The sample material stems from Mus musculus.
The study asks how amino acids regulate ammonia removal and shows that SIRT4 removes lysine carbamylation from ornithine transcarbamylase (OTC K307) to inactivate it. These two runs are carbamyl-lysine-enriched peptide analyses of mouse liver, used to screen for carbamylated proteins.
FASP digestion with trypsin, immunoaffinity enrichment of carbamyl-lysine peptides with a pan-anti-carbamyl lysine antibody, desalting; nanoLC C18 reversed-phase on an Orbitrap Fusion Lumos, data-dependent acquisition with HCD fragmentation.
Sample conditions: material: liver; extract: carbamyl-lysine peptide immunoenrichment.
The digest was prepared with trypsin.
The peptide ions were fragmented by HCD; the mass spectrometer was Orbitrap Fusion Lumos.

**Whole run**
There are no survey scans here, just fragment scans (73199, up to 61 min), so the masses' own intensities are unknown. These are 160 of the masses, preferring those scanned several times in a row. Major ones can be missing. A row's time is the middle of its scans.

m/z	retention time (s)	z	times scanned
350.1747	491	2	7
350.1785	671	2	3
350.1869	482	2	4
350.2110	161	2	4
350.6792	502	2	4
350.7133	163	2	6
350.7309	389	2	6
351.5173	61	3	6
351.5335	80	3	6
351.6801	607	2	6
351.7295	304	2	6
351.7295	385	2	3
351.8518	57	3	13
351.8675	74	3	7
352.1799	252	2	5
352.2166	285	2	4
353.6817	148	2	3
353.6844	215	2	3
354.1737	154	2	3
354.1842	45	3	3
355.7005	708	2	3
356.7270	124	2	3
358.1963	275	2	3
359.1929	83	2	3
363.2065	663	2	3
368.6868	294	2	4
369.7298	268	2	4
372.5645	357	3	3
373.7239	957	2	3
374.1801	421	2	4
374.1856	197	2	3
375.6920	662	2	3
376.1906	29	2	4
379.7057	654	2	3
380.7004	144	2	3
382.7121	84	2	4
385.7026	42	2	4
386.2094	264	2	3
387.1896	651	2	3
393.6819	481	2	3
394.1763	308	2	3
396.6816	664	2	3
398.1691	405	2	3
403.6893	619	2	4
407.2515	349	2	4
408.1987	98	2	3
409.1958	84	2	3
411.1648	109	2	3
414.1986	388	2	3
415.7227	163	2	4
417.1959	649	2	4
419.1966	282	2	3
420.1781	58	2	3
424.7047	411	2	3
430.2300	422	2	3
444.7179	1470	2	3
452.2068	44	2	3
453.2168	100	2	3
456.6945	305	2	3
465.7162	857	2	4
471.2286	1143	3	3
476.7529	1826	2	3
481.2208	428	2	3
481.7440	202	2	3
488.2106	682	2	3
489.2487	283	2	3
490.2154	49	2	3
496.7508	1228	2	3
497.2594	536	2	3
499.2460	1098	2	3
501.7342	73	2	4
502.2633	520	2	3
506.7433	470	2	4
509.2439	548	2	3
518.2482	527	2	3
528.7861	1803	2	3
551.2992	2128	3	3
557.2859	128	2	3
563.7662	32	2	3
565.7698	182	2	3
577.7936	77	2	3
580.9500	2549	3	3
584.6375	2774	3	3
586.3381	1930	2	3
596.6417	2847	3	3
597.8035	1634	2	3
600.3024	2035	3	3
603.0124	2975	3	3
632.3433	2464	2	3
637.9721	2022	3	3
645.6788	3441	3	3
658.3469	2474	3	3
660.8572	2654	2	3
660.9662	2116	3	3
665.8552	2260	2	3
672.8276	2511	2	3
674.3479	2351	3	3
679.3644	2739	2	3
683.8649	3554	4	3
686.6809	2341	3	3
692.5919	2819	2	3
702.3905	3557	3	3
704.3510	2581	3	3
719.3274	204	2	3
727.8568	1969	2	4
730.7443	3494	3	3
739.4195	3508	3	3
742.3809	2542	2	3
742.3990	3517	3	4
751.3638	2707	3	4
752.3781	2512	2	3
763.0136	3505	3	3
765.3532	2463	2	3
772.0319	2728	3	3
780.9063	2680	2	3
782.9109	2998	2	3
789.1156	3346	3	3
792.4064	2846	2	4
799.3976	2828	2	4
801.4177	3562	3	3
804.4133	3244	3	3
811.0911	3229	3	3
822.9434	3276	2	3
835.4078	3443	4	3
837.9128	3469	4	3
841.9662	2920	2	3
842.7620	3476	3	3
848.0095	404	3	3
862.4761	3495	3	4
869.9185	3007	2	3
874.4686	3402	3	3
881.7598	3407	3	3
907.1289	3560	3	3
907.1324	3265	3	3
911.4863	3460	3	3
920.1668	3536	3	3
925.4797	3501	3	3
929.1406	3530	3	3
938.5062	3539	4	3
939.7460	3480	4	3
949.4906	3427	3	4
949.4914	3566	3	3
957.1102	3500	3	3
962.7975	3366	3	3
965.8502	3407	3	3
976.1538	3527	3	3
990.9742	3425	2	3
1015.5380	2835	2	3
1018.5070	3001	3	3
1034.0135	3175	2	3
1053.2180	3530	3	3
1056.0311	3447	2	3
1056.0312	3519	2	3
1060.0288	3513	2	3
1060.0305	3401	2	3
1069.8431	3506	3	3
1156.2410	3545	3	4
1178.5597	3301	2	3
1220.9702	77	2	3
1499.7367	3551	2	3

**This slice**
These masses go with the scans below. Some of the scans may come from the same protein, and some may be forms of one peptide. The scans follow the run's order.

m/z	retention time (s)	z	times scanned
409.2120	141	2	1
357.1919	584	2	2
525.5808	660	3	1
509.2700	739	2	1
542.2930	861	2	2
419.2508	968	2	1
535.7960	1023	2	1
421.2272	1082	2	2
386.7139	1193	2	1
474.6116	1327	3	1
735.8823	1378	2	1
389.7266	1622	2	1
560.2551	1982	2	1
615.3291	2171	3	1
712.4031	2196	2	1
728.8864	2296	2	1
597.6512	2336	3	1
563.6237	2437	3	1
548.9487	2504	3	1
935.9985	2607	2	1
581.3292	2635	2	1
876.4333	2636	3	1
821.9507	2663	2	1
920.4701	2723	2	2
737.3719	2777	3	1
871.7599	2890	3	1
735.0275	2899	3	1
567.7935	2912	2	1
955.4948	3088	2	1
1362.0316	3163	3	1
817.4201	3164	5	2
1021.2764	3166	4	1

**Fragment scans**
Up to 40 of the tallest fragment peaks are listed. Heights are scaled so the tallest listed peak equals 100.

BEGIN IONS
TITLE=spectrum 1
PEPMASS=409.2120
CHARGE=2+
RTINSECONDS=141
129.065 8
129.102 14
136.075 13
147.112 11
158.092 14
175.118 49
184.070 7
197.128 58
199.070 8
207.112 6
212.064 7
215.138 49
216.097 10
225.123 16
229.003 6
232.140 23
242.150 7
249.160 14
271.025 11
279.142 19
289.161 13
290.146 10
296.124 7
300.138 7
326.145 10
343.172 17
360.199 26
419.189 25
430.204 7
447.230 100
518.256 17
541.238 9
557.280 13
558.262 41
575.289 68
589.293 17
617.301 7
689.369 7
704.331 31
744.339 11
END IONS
Proposed sequence: ELQSQGR
Estimated confidence: 0.98
Peak labels: 175.118 (y1), 232.140 (y2), 360.199 (y3), 447.230 (y4), 575.289 (y5), 158.092 (y1-17), 343.172 (y3-17), 430.204 (y4-17), 557.280 (y5-18), 558.262 (y5-17), 279.142 (y5-18^2), 225.123 (b2-18), 215.138 (a2), 216.097 (internal QS), 242.150 (internal LQ)

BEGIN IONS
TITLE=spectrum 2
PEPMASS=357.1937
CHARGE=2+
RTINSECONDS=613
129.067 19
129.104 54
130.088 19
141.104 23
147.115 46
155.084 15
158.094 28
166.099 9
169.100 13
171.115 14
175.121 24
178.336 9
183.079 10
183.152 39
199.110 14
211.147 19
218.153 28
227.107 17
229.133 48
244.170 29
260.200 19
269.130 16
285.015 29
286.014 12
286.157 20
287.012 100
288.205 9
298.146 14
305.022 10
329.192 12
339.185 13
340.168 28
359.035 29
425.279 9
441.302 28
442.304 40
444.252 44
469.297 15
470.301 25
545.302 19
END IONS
Proposed sequence: PAPETAK
Estimated confidence: 0.35
Other candidates: APTPEAK - 0.25; another sequence or form - 0.40
More than one peptide fits the precursor and some of the fragments.
Peak labels (top candidate): 147.115 (y1), 218.153 (y2), 545.302 (y5), 169.100 (b2), 129.104 (y1-18), 130.088 (y1-17), 141.104 (a2)

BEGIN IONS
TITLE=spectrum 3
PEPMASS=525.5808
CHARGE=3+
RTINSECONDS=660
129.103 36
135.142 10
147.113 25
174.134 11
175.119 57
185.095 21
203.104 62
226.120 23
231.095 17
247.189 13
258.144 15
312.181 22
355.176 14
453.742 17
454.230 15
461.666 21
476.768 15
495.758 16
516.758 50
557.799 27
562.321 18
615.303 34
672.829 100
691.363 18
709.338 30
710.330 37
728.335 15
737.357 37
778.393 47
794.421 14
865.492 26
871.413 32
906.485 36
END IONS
Proposed sequence: TEDDAHKSEHLHR
Estimated confidence: 0.99
Peak labels: 175.119 (y1), 312.181 (y2), 562.321 (y4), 691.363 (y5), 778.393 (y6), 906.485 (y7), 453.742 (y7^2), 557.799 (y9^2), 615.303 (y10^2), 672.829 (y11^2), 737.357 (y12^2), 231.095 (b2), 728.335 (y12-18^2), 203.104 (a2)

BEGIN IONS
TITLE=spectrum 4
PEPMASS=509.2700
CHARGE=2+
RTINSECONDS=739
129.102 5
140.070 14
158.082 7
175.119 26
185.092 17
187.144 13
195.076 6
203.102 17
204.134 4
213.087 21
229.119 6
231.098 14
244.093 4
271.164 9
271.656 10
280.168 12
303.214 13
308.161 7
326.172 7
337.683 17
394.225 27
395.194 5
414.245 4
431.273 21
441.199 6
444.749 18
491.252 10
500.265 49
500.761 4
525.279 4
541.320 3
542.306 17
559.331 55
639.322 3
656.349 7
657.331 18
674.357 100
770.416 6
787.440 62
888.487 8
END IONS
Proposed sequence: ETLDQQKR
Estimated confidence: 0.99
Peak labels: 175.119 (y1), 303.214 (y2), 431.273 (y3), 559.331 (y4), 280.168 (y4^2), 674.357 (y5), 337.683 (y5^2), 787.440 (y6), 394.225 (y6^2), 888.487 (y7), 444.749 (y7^2), 231.098 (b2), 414.245 (y3-17), 541.320 (y4-18), 542.306 (y4-17), 271.656 (y4-17^2), 656.349 (y5-18), 657.331 (y5-17), 770.416 (y6-17), 213.087 (b2-18), 326.172 (b3-18), 441.199 (b4-18), 203.102 (a2), 500.265 (p-18^2), 500.761 (p-17^2), 229.119 (internal LD), 244.093 (internal DQ)

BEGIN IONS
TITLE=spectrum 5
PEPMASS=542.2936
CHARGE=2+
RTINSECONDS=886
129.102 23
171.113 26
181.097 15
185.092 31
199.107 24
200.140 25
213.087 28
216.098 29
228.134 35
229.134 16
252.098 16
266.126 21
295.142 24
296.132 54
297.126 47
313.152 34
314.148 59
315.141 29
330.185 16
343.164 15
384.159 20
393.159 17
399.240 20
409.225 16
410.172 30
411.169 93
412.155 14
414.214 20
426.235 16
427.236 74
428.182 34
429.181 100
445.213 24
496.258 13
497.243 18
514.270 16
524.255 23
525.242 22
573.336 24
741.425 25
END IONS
Proposed sequence: NLDPAPSK[Carbamidomethyl]GK
Estimated confidence: 0.30
Other candidates: another sequence or form - 0.70
Peak labels: 573.336 (y5), 741.425 (y7), 228.134 (b2), 343.164 (b3), 129.102 (y1-18), 200.140 (a2)

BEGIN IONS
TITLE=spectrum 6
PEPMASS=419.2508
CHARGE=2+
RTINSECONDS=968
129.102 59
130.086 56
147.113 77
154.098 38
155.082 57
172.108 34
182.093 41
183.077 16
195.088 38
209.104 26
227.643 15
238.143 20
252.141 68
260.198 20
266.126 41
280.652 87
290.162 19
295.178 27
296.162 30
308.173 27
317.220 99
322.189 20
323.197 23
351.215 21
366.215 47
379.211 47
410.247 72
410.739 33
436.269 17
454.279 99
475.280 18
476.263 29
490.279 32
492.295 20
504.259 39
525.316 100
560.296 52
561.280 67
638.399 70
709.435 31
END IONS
Proposed sequence: QALAHGLK
Estimated confidence: 0.99
Peak labels: 147.113 (y1), 260.198 (y2), 317.220 (y3), 454.279 (y4), 227.643 (y4^2), 525.316 (y5), 638.399 (y6), 709.435 (y7), 129.102 (y1-18), 130.086 (y1-17), 436.269 (y4-18), 182.093 (b2-18), 183.077 (b2-17), 295.178 (b3-18), 296.162 (b3-17), 366.215 (b4-18), 504.259 (b5-17), 252.141 (b5-18^2), 560.296 (b6-18), 561.280 (b6-17), 280.652 (b6-18^2), 172.108 (a2), 410.247 (p-18^2), 410.739 (p-17^2), 195.088 (internal HG), 209.104 (internal AH), 266.126 (internal AHG), 308.173 (internal HGL), 322.189 (internal LAH), 379.211 (internal LAHG)

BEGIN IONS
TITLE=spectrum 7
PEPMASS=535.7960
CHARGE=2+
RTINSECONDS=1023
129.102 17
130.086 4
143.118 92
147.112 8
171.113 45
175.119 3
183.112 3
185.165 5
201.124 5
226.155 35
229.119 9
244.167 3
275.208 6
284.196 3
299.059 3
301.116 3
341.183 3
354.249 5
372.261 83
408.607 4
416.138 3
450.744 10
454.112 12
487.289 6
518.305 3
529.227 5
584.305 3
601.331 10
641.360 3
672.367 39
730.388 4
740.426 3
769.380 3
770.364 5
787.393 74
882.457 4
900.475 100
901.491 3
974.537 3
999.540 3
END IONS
Proposed sequence: AVLDANDPKK
Estimated confidence: 0.99
Peak labels: 147.112 (y1), 275.208 (y2), 372.261 (y3), 487.289 (y4), 601.331 (y5), 672.367 (y6), 787.393 (y7), 900.475 (y8), 450.744 (y8^2), 999.540 (y9), 171.113 (b2), 284.196 (b3), 584.305 (b6), 129.102 (y1-18), 130.086 (y1-17), 354.249 (y3-18), 769.380 (y7-18), 770.364 (y7-17), 143.118 (a2), 201.124 (internal LD-28), 226.155 (internal PK), 229.119 (internal LD), 301.116 (internal DAN), 341.183 (internal DPK), 416.138 (internal DAND)

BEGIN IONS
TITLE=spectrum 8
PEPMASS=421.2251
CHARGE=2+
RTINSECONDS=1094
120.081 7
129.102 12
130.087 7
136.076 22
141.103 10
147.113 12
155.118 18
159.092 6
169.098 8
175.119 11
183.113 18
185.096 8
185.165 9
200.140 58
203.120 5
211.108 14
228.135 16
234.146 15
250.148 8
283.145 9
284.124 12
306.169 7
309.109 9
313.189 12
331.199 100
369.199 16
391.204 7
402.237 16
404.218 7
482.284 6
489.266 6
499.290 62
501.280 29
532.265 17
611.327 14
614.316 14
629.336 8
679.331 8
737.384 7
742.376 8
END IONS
Proposed sequence: NLDPAPSK
Estimated confidence: 0.99
Peak labels: 147.113 (y1), 234.146 (y2), 331.199 (y3), 402.237 (y4), 499.290 (y5), 250.148 (y5^2), 614.316 (y6), 228.135 (b2), 129.102 (y1-18), 130.087 (y1-17), 313.189 (y3-18), 211.108 (b2-17), 200.140 (a2), 141.103 (internal PA-28), 169.098 (internal PA), 284.124 (internal DPA)

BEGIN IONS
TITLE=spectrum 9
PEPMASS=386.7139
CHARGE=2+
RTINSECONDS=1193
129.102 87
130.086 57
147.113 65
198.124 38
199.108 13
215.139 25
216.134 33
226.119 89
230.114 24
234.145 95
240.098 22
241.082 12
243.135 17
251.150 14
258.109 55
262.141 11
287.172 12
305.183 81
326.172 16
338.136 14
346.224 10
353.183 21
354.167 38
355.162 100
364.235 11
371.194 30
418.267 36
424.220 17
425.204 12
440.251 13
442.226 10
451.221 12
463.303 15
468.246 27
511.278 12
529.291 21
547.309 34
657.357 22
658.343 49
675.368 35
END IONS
Proposed sequence: QEPIASK
Estimated confidence: 0.99
Peak labels: 147.113 (y1), 234.145 (y2), 305.183 (y3), 418.267 (y4), 258.109 (b2), 355.162 (b3), 468.246 (b4), 129.102 (y1-18), 130.086 (y1-17), 216.134 (y2-18), 287.172 (y3-18), 240.098 (b2-18), 241.082 (b2-17), 338.136 (b3-17), 451.221 (b4-17), 230.114 (a2), 440.251 (a4)

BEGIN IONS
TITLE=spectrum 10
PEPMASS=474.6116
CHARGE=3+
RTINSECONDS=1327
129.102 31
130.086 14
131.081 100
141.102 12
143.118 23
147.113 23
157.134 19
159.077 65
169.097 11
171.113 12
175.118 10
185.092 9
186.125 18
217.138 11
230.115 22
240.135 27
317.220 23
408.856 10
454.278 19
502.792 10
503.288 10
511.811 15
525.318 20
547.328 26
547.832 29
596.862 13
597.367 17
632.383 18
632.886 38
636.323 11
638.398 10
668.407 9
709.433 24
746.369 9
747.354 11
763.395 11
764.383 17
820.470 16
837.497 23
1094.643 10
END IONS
Relative to scan 6, this peptide measures about 584.33 Da heavier. Recurring here: scan 6's y1, y3, y4, y5, y6 and y7.
Proposed sequence: SAAVAK[Carbamidomethyl]QALAHGLK
Estimated confidence: 0.90
Peak labels: 147.113 (y1), 317.220 (y3), 454.278 (y4), 525.318 (y5), 638.398 (y6), 709.433 (y7), 837.497 (y8), 511.811 (y9^2), 547.328 (y10^2), 596.862 (y11^2), 632.383 (y12^2), 159.077 (b2), 230.115 (b3), 129.102 (y1-18), 130.086 (y1-17), 820.470 (y8-17), 131.081 (a2), 143.118 (internal AV-28), 171.113 (internal AV), 547.832 (y10^2 isotope), 597.367 (y11^2 isotope)

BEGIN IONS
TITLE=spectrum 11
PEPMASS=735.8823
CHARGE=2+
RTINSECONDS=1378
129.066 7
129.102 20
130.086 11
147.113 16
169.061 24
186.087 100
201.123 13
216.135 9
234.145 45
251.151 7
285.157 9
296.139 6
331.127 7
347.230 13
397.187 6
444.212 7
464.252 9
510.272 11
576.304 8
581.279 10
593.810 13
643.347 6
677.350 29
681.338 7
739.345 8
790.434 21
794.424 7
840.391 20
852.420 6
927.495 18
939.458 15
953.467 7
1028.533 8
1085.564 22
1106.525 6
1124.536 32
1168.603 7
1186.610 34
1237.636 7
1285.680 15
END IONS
Proposed sequence: GQVTGTHLTNDISK
Estimated confidence: 0.99
Peak labels: 147.113 (y1), 234.145 (y2), 347.230 (y3), 576.304 (y5), 677.350 (y6), 790.434 (y7), 927.495 (y8), 464.252 (y8^2), 1028.533 (y9), 1085.564 (y10), 1186.610 (y11), 593.810 (y11^2), 1285.680 (y12), 643.347 (y12^2), 186.087 (b2), 285.157 (b3), 681.338 (b7), 794.424 (b8), 1124.536 (b11), 1237.636 (b12), 129.102 (y1-18), 130.086 (y1-17), 216.135 (y2-18), 1168.603 (y11-18), 169.061 (b2-17), 1106.525 (b11-18), 201.123 (internal VT), 251.151 (internal HL), 296.139 (internal GTH), 331.127 (internal TND), 397.187 (internal TGTH), 444.212 (internal LTND)

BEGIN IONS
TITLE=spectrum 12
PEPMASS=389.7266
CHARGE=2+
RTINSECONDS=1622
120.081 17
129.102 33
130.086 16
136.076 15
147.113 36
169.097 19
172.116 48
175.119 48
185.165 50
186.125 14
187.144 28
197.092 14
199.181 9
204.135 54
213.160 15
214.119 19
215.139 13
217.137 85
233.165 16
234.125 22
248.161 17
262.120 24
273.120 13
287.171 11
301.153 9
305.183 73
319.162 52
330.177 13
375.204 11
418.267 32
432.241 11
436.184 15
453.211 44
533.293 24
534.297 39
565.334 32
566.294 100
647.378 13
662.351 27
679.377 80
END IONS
Proposed sequence: VNFIGTK
Estimated confidence: 0.99
Peak labels: 147.113 (y1), 248.161 (y2), 305.183 (y3), 418.267 (y4), 565.334 (y5), 679.377 (y6), 214.119 (b2), 129.102 (y1-18), 130.086 (y1-17), 287.171 (y3-18), 662.351 (y6-17), 197.092 (b2-17), 186.125 (a2), 375.204 (internal NFI), 120.081 (F immonium)

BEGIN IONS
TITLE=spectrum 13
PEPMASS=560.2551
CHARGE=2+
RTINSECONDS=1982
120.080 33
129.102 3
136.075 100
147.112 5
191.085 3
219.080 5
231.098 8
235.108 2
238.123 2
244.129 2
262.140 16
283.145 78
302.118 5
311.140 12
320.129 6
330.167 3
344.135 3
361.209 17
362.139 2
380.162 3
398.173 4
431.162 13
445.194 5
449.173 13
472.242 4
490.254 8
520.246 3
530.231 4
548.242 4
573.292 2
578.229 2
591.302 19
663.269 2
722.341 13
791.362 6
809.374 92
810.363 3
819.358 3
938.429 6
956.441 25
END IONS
Proposed sequence: YFSMTEVDK
Estimated confidence: 0.99
Peak labels: 147.112 (y1), 262.140 (y2), 361.209 (y3), 490.254 (y4), 591.302 (y5), 722.341 (y6), 809.374 (y7), 956.441 (y8), 311.140 (b2), 398.173 (b3), 129.102 (y1-18), 244.129 (y2-18), 472.242 (y4-18), 573.292 (y5-18), 791.362 (y7-18), 938.429 (y8-18), 380.162 (b3-18), 283.145 (a2), 191.085 (internal SM-28), 219.080 (internal SM), 231.098 (internal TE), 235.108 (internal FS), 302.118 (internal SMT-18), 320.129 (internal SMT), 330.167 (internal TEV), 362.139 (internal MTE), 445.194 (internal TEVD), 449.173 (internal SMTE), 120.080 (F immonium), 136.075 (Y immonium)

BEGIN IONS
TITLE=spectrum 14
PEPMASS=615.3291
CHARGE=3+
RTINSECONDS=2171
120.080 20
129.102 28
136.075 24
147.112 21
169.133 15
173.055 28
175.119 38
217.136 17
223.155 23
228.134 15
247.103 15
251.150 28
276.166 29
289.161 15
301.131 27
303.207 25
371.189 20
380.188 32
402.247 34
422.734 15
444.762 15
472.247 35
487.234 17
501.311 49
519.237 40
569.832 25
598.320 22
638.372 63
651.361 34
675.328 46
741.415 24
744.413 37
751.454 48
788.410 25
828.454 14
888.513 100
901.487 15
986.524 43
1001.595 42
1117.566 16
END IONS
Proposed sequence: HHFLHSLALLGVPSC[Carbamidomethyl]R
Estimated confidence: 0.90
Peak labels: 175.119 (y1), 519.237 (y4), 675.328 (y6), 788.410 (y7), 901.487 (y8), 380.188 (b6^2), 472.247 (b8^2), 371.189 (b6-18^2), 120.080 (F immonium)

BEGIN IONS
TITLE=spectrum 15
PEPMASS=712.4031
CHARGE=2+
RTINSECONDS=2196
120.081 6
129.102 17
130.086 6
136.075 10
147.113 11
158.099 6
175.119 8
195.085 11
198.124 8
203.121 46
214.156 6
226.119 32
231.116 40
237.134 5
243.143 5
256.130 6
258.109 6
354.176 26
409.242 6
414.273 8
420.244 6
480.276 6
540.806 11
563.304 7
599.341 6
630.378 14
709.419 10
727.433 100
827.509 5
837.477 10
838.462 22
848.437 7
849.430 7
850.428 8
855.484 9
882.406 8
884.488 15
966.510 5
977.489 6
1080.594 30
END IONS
Proposed sequence: MVIPQQPPLTATK
Estimated confidence: 0.99
Peak labels: 147.113 (y1), 420.244 (y4), 630.378 (y6), 727.433 (y7), 855.484 (y8), 1080.594 (y10), 540.806 (y10^2), 231.116 (b2), 129.102 (y1-18), 130.086 (y1-17), 709.419 (y7-18), 837.477 (y8-18), 838.462 (y8-17), 966.510 (y9-17), 203.121 (a2), 198.124 (internal PQ-28), 226.119 (internal PQ), 354.176 (internal PQQ), 409.242 (internal PPLT), 480.276 (internal PPLTA)

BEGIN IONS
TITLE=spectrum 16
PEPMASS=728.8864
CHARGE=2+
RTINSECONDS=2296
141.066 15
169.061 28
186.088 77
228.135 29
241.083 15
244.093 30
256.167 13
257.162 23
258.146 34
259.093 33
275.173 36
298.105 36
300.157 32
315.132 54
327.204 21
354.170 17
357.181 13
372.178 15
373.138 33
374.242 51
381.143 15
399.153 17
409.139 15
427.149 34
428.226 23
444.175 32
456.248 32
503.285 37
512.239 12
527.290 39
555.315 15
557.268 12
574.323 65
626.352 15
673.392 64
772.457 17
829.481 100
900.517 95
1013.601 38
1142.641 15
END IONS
Proposed sequence: ANEELAGVVAEVQK
Estimated confidence: 0.99
Peak labels: 275.173 (y2), 374.242 (y3), 503.285 (y4), 574.323 (y5), 673.392 (y6), 772.457 (y7), 829.481 (y8), 900.517 (y9), 1013.601 (y10), 1142.641 (y11), 186.088 (b2), 315.132 (b3), 444.175 (b4), 257.162 (y2-18), 258.146 (y2-17), 169.061 (b2-17), 298.105 (b3-17), 427.149 (b4-17), 228.135 (internal VQ), 241.083 (internal EE-18), 244.093 (internal NE), 256.167 (internal GVV), 259.093 (internal EE), 300.157 (internal VAE), 327.204 (internal AGVV), 354.170 (internal EEL-18), 372.178 (internal EEL), 373.138 (internal NEE)

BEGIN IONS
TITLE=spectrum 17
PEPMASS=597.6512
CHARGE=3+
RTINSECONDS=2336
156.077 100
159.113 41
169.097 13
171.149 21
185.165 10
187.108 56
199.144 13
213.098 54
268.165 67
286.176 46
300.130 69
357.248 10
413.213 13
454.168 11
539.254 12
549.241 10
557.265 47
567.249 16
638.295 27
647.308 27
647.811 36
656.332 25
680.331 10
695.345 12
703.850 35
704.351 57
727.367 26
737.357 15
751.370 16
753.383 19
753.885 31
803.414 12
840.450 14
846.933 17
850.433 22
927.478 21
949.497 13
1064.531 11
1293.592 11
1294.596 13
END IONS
Proposed sequence: VSVVLGGDHSLAVGSISGH
Estimated confidence: 0.99
Peak labels: 156.077 (y1), 213.098 (y2), 300.130 (y3), 413.213 (y4), 557.265 (y6), 656.332 (y7), 727.367 (y8), 840.450 (y9), 927.478 (y10), 1064.531 (y11), 1293.592 (y14), 647.308 (y14^2), 703.850 (y15^2), 753.383 (y16^2), 187.108 (b2), 286.176 (b3), 539.254 (y6-18), 638.295 (y14-18^2), 169.097 (b2-18), 268.165 (b3-18), 159.113 (a2), 171.149 (internal VV-28), 199.144 (internal VV), 647.811 (y14^2 isotope), 704.351 (y15^2 isotope), 753.885 (y16^2 isotope), 1294.596 (y14 isotope)

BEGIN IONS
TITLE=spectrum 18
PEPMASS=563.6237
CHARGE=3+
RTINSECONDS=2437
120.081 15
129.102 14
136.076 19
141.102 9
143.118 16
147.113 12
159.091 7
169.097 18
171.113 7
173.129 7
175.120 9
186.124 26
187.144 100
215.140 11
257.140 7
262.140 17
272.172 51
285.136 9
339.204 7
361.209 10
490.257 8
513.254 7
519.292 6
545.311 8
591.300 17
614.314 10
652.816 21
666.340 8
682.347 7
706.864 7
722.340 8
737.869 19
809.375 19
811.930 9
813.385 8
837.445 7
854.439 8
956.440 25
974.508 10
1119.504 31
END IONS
Compared with scan 13, this peptide measures about 569.35 Da heavier. Shared peaks include that scan's y1, y2, y3, y4, y5, y6, y7 and y8.
Proposed sequence: TLGIK[Carbamidomethyl]YFSMTEVDK
Estimated confidence: 0.90
Peak labels: 147.113 (y1), 262.140 (y2), 361.209 (y3), 490.257 (y4), 591.300 (y5), 722.340 (y6), 809.375 (y7), 956.440 (y8), 1119.504 (y9), 652.816 (y10^2), 737.869 (y12^2), 215.140 (b2), 129.102 (y1-18), 187.144 (a2), 143.118 (internal LG-28), 171.113 (internal LG), 519.292 (internal GIK[Carbamidomethyl]Y), 120.081 (F immonium), 136.076 (Y immonium)

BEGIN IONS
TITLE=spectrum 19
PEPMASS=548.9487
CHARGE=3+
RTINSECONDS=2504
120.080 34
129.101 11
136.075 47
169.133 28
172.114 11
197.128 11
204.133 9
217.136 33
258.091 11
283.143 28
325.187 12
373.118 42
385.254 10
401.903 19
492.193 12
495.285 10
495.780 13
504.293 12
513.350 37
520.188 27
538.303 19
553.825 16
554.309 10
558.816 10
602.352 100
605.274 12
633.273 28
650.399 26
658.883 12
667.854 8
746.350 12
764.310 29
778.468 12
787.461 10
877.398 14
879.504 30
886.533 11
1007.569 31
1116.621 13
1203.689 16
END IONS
Proposed sequence: YFSMTEVDK[Carbamidomethyl]LGIGK
Estimated confidence: 0.35
Other candidates: another sequence or form - 0.65
Peak labels: 204.133 (y2), 787.461 (y7), 886.533 (y8), 1116.621 (y10), 558.816 (y10^2), 667.854 (y12^2), 129.101 (y1-18), 283.143 (a2), 120.080 (F immonium), 136.075 (Y immonium)

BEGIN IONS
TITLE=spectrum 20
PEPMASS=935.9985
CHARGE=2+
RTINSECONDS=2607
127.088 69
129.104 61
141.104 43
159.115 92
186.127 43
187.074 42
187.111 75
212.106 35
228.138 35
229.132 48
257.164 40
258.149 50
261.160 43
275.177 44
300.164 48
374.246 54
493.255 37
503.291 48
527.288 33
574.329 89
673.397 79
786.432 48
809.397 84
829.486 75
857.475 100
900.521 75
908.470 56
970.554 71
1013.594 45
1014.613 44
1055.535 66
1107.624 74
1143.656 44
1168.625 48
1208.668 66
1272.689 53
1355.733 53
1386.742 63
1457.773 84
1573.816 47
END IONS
Compared with scan 16, this peptide measures about 414.22 Da heavier. The peaks in common include scan 16's y2, y3, y4, y5, y6, y8 and y9.
Proposed sequence: SVGK[Carbamyl]ANEELAGVVAEVQK
Estimated confidence: 0.85
Other candidates: another sequence or form - 0.15
Peak labels: 275.177 (y2), 374.246 (y3), 503.291 (y4), 574.329 (y5), 673.397 (y6), 829.486 (y8), 900.521 (y9), 187.111 (b2), 129.104 (y1-18), 257.164 (y2-18), 258.149 (y2-17), 159.115 (a2), 228.138 (internal AGV)

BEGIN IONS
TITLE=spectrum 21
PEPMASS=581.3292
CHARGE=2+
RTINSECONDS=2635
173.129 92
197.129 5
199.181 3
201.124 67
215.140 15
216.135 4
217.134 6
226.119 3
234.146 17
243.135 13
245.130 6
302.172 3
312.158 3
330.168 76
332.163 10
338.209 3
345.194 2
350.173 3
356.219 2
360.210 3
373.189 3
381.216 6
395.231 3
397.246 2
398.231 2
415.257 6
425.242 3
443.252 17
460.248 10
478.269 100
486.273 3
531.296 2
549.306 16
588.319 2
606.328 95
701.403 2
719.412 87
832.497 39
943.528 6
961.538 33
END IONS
Proposed sequence: SLEIIGAPFSK
Estimated confidence: 0.99
Peak labels: 234.146 (y2), 381.216 (y3), 478.269 (y4), 549.306 (y5), 606.328 (y6), 719.412 (y7), 360.210 (y7^2), 832.497 (y8), 961.538 (y9), 201.124 (b2), 330.168 (b3), 443.252 (b4), 216.135 (y2-18), 531.296 (y5-18), 588.319 (y6-18), 701.403 (y7-18), 943.528 (y9-18), 312.158 (b3-18), 425.242 (b4-18), 173.129 (a2), 302.172 (a3), 415.257 (a4), 215.140 (internal LE-28), 217.134 (internal PF-28), 226.119 (internal GAP), 243.135 (internal LE), 245.130 (internal PF), 332.163 (internal PFS), 338.209 (internal LEI-18), 356.219 (internal LEI), 373.189 (internal GAPF)

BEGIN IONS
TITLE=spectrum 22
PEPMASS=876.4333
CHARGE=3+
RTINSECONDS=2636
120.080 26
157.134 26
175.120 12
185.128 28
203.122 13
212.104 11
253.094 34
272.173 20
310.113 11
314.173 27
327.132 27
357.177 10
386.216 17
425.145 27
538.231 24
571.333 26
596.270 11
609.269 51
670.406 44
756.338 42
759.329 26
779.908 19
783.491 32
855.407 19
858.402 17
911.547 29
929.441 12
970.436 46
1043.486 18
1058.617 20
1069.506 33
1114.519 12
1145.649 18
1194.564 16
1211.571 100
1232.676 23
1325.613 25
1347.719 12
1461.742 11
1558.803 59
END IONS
Proposed sequence: DHGDLAFVDVPNDSSFQIVK[Carbamidomethyl]NPR
Estimated confidence: 0.90
Peak labels: 175.120 (y1), 272.173 (y2), 386.216 (y3), 571.333 (y4), 670.406 (y5), 783.491 (y6), 911.547 (y7), 1058.617 (y8), 1145.649 (y9), 1232.676 (y10), 1347.719 (y11), 1461.742 (y12), 1558.803 (y13), 779.908 (y13^2), 253.094 (b2), 310.113 (b3), 425.145 (b4), 538.231 (b5), 609.269 (b6), 756.338 (b7), 855.407 (b8), 970.436 (b9), 1069.506 (b10), 157.134 (internal LA-28), 185.128 (internal LA), 212.104 (internal PN), 314.173 (internal VDV), 327.132 (internal PND), 357.177 (internal GDLA), 120.080 (F immonium)

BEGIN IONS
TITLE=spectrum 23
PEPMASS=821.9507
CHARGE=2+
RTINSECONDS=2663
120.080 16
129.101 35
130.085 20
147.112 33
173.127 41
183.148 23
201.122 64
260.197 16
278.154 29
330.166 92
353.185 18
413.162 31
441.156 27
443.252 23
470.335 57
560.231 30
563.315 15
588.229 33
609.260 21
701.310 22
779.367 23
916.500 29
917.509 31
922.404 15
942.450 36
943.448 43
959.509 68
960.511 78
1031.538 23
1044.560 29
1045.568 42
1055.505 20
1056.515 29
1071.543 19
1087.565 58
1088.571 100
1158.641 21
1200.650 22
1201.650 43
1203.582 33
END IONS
Proposed sequence: SLEIIGAPFSK[Carbamyl]GQPR
Estimated confidence: 0.40
Other candidates: another sequence or form - 0.60
Peak labels: 959.509 (y8), 1087.565 (y10), 1200.650 (y11), 201.122 (b2), 330.166 (b3), 443.252 (b4), 173.127 (a2), 120.080 (F immonium), 960.511 (y8 isotope)

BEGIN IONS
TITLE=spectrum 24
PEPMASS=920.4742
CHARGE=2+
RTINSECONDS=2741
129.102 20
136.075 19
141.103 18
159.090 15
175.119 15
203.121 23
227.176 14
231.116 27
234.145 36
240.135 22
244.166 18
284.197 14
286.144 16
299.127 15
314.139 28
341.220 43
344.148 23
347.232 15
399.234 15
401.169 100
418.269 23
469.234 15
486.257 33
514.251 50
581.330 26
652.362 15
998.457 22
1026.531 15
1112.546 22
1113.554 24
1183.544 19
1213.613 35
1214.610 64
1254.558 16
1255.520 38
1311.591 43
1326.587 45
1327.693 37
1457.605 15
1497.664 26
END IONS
Proposed sequence: DDLGLITSSQSAAYAISK
Estimated confidence: 0.99
Peak labels: 234.145 (y2), 347.232 (y3), 418.269 (y4), 581.330 (y5), 652.362 (y6), 1112.546 (y11), 1213.613 (y12), 344.148 (b3), 401.169 (b4), 514.251 (b5), 129.102 (y1-18), 486.257 (a5), 284.197 (internal LGL), 136.075 (Y immonium), 1113.554 (y11 isotope)

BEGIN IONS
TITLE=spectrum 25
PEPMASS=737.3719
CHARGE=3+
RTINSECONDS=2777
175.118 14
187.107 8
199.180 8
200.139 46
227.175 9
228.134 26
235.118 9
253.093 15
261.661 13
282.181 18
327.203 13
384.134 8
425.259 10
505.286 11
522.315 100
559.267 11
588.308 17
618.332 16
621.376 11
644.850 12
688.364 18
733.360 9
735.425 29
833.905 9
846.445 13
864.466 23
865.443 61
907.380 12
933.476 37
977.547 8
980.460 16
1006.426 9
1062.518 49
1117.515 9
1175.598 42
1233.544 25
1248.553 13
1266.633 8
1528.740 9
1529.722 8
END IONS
Proposed sequence: NLVAFHDFSSDLENVPHLR
Estimated confidence: 0.99
Peak labels: 175.118 (y1), 425.259 (y3), 522.315 (y4), 261.661 (y4^2), 621.376 (y5), 735.425 (y6), 864.466 (y7), 977.547 (y8), 1266.633 (y11), 1528.740 (y13), 228.134 (b2), 327.203 (b3), 1233.544 (b11), 505.286 (y4-17), 846.445 (y7-18), 200.139 (a2), 235.118 (internal PH), 253.093 (internal HD)

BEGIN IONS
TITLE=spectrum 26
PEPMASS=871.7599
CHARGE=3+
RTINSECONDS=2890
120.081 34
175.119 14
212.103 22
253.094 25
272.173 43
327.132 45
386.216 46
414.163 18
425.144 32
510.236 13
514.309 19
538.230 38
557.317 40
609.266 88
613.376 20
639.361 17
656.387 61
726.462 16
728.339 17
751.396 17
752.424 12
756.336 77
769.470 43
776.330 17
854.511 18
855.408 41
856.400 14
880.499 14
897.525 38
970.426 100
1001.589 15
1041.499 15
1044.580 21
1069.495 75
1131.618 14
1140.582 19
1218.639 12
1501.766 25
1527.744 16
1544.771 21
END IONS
Against scan 22, the neutral mass is about 14.02 Da lighter. Shared peaks include that scan's b6, b7, b8, b9, b10, y1, y2 and y3. Shifted by that mass: scan 22's y4 to 557.317, y5 to 656.387, y6 to 769.470, y7 to 897.525, y8 to 1044.580.
Proposed sequence: DHGDLAFVDVPNDSSFQIVK[Carbamyl]NPR
Estimated confidence: 0.90
Peak labels: 175.119 (y1), 272.173 (y2), 386.216 (y3), 557.317 (y4), 656.387 (y5), 769.470 (y6), 897.525 (y7), 1044.580 (y8), 1131.618 (y9), 1218.639 (y10), 1544.771 (y13), 253.094 (b2), 425.144 (b4), 538.230 (b5), 609.266 (b6), 756.336 (b7), 855.408 (b8), 970.426 (b9), 1069.495 (b10), 639.361 (y5-17), 880.499 (y7-17), 1527.744 (y13-17), 776.330 (b15-18^2), 510.236 (a5), 728.339 (a7), 1041.499 (a10), 212.103 (internal PN), 327.132 (internal PND), 414.163 (internal PNDS), 120.081 (F immonium)

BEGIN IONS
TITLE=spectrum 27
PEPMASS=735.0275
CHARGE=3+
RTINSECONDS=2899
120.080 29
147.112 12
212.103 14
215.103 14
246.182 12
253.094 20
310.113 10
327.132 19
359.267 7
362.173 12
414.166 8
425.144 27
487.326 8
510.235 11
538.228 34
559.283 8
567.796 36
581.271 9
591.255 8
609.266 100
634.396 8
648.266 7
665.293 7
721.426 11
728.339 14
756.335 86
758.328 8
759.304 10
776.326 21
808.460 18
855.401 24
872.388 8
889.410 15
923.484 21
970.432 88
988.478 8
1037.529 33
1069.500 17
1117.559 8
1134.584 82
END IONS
Against scan 22, the neutral mass is about 424.22 Da lighter. Recurring here: scan 22's b3, b4, b5, b6, b7, b8, b9 and b10. Moved by the same mass: scan 22's y4 to 147.112 (y1 here), y5 to 246.182 (y2 here), y6 to 359.267 (y3 here), y7 to 487.326 (y4 here), y8 to 634.396 (y5 here).
Proposed sequence: DHGDLAFVDVPNDSSFQIVK
Estimated confidence: 0.99
Peak labels: 147.112 (y1), 246.182 (y2), 359.267 (y3), 487.326 (y4), 634.396 (y5), 721.426 (y6), 808.460 (y7), 923.484 (y8), 1037.529 (y9), 1134.584 (y10), 567.796 (y10^2), 253.094 (b2), 310.113 (b3), 425.144 (b4), 538.228 (b5), 609.266 (b6), 756.335 (b7), 855.401 (b8), 970.432 (b9), 1069.500 (b10), 1117.559 (y10-17), 559.283 (y10-17^2), 591.255 (b6-18), 510.235 (a5), 581.271 (a6), 728.339 (a7), 212.103 (internal PN), 215.103 (internal VD), 327.132 (internal PND), 362.173 (internal FVD), 414.166 (internal PNDS), 648.266 (internal PNDSSF), 120.080 (F immonium)

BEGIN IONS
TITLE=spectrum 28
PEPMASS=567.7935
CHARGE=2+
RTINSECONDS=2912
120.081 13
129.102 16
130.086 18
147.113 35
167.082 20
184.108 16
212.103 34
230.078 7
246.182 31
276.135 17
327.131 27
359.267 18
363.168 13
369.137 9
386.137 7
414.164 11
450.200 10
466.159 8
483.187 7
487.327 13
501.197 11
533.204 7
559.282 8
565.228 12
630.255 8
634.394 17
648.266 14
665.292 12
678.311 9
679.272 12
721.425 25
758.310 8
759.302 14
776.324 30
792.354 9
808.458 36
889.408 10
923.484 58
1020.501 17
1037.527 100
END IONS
Against scan 27, the neutral mass is about 1068.49 Da lighter. Recurring here: scan 27's y2, y3, y4, y5, y6, y7, y8 and y9.
Proposed sequence: PNDSSFQIVK
Estimated confidence: 0.99
Peak labels: 147.113 (y1), 246.182 (y2), 359.267 (y3), 487.327 (y4), 634.394 (y5), 721.425 (y6), 808.458 (y7), 923.484 (y8), 1037.527 (y9), 212.103 (b2), 327.131 (b3), 414.164 (b4), 501.197 (b5), 648.266 (b6), 776.324 (b7), 889.408 (b8), 129.102 (y1-18), 130.086 (y1-17), 1020.501 (y9-17), 483.187 (b5-18), 630.255 (b6-18), 758.310 (b7-18), 759.302 (b7-17), 184.108 (a2), 559.282 (p-17^2), 230.078 (internal ND), 276.135 (internal FQ), 363.168 (internal SFQ), 450.200 (internal SSFQ), 120.081 (F immonium)

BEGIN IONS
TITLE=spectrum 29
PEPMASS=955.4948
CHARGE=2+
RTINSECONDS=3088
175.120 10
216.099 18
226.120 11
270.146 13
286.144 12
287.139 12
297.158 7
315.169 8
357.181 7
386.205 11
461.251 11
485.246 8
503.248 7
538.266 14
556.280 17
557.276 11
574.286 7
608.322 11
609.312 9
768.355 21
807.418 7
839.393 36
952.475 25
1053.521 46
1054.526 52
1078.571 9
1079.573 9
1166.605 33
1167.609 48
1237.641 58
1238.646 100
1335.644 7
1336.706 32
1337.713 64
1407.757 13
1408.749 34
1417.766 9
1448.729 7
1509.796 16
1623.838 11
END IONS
Proposed sequence: STVNTAVALTLAC[Carbamidomethyl]FGTQR
Estimated confidence: 0.99
Peak labels: 175.120 (y1), 461.251 (y4), 608.322 (y5), 768.355 (y6), 839.393 (y7), 952.475 (y8), 1053.521 (y9), 1166.605 (y10), 1237.641 (y11), 1336.706 (y12), 1407.757 (y13), 503.248 (b5), 574.286 (b6), 270.146 (b3-18), 485.246 (b5-18), 556.280 (b6-18), 216.099 (internal NT), 287.139 (internal NTA), 297.158 (internal TVN-18), 315.169 (internal TVN), 386.205 (internal VNTA), 1054.526 (y9 isotope)

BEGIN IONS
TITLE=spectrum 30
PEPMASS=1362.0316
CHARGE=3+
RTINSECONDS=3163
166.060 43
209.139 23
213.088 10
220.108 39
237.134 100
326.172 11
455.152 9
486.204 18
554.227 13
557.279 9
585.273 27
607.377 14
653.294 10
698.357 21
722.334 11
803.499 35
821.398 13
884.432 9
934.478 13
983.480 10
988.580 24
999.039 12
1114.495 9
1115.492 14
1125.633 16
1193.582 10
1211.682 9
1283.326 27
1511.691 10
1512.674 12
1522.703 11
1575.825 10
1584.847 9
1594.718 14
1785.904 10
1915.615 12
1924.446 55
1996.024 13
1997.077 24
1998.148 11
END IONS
Proposed sequence: VHPDLC[Carbamidomethyl]VIWVDAHTDINTPLTTSSGN[Deamidated]LHGQPVSFLLK picked at isotope +1
Estimated confidence: 0.85
Other candidates: another sequence or form - 0.15
Peak labels: 607.377 (y5), 803.499 (y7), 988.580 (y9), 1125.633 (y10), 1584.847 (y15), 1997.077 (y19), 999.039 (y19^2), 237.134 (b2), 722.334 (b6), 821.398 (b7), 934.478 (b8), 209.139 (a2), 326.172 (internal PDL), 486.204 (internal PDLC[Carbamidomethyl]), 585.273 (internal PDLC[Carbamidomethyl]V), 698.357 (internal PDLC[Carbamidomethyl]VI)

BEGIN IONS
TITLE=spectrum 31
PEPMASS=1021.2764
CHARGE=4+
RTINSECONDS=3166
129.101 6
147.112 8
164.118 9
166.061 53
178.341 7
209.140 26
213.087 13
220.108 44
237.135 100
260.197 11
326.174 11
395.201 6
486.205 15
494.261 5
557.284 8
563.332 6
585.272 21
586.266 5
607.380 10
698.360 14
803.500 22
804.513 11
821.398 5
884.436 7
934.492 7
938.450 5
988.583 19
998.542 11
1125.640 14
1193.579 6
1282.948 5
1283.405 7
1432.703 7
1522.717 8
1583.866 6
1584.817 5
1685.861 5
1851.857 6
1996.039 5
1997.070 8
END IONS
Proposed sequence: VHPDLC[Carbamidomethyl]VIWVDAHTDINTPLTTSSGNLHGQPVSFLLK
Estimated confidence: 0.90
Peak labels: 147.112 (y1), 260.197 (y2), 607.380 (y5), 803.500 (y7), 988.583 (y9), 1125.640 (y10), 563.332 (y10^2), 1583.866 (y15), 998.542 (y19^2), 237.135 (b2), 821.398 (b7), 934.492 (b8), 129.101 (y1-18), 209.140 (a2), 213.087 (internal PD), 326.174 (internal PDL), 486.205 (internal PDLC[Carbamidomethyl]), 585.272 (internal PDLC[Carbamidomethyl]V)

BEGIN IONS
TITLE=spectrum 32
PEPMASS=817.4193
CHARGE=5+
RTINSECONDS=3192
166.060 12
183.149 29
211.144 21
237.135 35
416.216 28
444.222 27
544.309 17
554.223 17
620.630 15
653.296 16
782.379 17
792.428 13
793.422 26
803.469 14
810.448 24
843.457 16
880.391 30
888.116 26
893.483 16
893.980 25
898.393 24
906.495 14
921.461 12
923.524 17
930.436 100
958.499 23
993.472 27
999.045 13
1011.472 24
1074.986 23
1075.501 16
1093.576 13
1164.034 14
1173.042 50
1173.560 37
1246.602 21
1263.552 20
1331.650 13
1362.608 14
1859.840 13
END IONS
Proposed sequence: unknown

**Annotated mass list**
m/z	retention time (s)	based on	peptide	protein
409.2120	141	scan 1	ELQSQGR	Xpnpep1
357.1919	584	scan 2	PAPETAK (only a guess)	-
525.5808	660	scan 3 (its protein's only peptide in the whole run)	TEDDAHKSEHLHR	Rbm12 (rests on one peptide)
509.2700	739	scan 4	ETLDQQKR	Copa
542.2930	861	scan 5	NLDPAPSK[Carbamidomethyl]GK (only a guess)	Slc37a4, if the peptide is right
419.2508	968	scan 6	QALAHGLK	Aco2
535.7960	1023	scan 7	AVLDANDPKK	Nsdhl
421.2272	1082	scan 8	NLDPAPSK	Slc37a4
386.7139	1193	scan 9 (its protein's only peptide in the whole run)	QEPIASK	Dtl (rests on one peptide)
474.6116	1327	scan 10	SAAVAK[Carbamidomethyl]QALAHGLK	Aco2
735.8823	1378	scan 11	GQVTGTHLTNDISK	Nsdhl
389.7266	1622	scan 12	VNFIGTK	Nsdhl
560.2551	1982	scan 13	YFSMTEVDK	Arg1
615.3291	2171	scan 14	HHFLHSLALLGVPSC[Carbamidomethyl]R	Tmem256
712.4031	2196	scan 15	MVIPQQPPLTATK	Lpp
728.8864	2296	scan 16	ANEELAGVVAEVQK	Arg1
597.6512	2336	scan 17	VSVVLGGDHSLAVGSISGH	Arg1
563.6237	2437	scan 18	TLGIK[Carbamidomethyl]YFSMTEVDK	Arg1
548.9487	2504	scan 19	YFSMTEVDK[Carbamidomethyl]LGIGK (only a guess)	Arg1, if the peptide is right
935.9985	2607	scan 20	SVGK[Carbamyl]ANEELAGVVAEVQK	Arg1
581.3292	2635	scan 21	SLEIIGAPFSK	Arg1
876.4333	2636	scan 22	DHGDLAFVDVPNDSSFQIVK[Carbamidomethyl]NPR	Arg1
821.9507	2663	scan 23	SLEIIGAPFSK[Carbamyl]GQPR (only a guess)	Arg1, if the peptide is right
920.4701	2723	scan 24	DDLGLITSSQSAAYAISK	Slc37a4
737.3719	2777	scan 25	NLVAFHDFSSDLENVPHLR	Prelp
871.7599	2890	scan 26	DHGDLAFVDVPNDSSFQIVK[Carbamyl]NPR	Arg1
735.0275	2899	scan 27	DHGDLAFVDVPNDSSFQIVK	Arg1
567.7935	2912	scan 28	PNDSSFQIVK	Arg1
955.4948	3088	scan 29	STVNTAVALTLAC[Carbamidomethyl]FGTQR	Arg1
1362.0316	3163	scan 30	VHPDLC[Carbamidomethyl]VIWVDAHTDINTPLTTSSGN[Deamidated]LHGQPVSFLLK picked at isotope +1	Arg1
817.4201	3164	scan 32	not assigned	-
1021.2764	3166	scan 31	VHPDLC[Carbamidomethyl]VIWVDAHTDINTPLTTSSGNLHGQPVSFLLK	Arg1

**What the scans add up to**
- Scans 6 and 10: 2 peptides of Aconitate hydratase, mitochondrial (Aco2, Q99KI0). These scans cover residues 396-409 of its 780 residues.
- Scans 7, 11 and 12: 3 peptides of Sterol-4-alpha-carboxylate 3-dehydrogenase, decarboxylating (Nsdhl, Q9R1J0). These scans cover residues 12-25, 109-115 and 171-180 of its 362 residues.
- Scans 8 and 24: 2 peptides of Solute carrier family 37 (glucose-6-phosphate transporter), member 4 (Slc37a4, A0A1L1SUI3). These scans cover residues 47-64 and 198-205 of its 450 residues. Scan 5 may belong here too.
- Scans 13, 16, 17, 18, 20, 21, 22, 26, 27, 28, 29, 30 and 31: 11 peptides of Arginase-1 (Arg1, Q61176). These scans cover residues 7-17, 49-89, 93-111, 114-150, 192-205 and 291-308 of its 323 residues. Scans 19 and 23 may belong here too.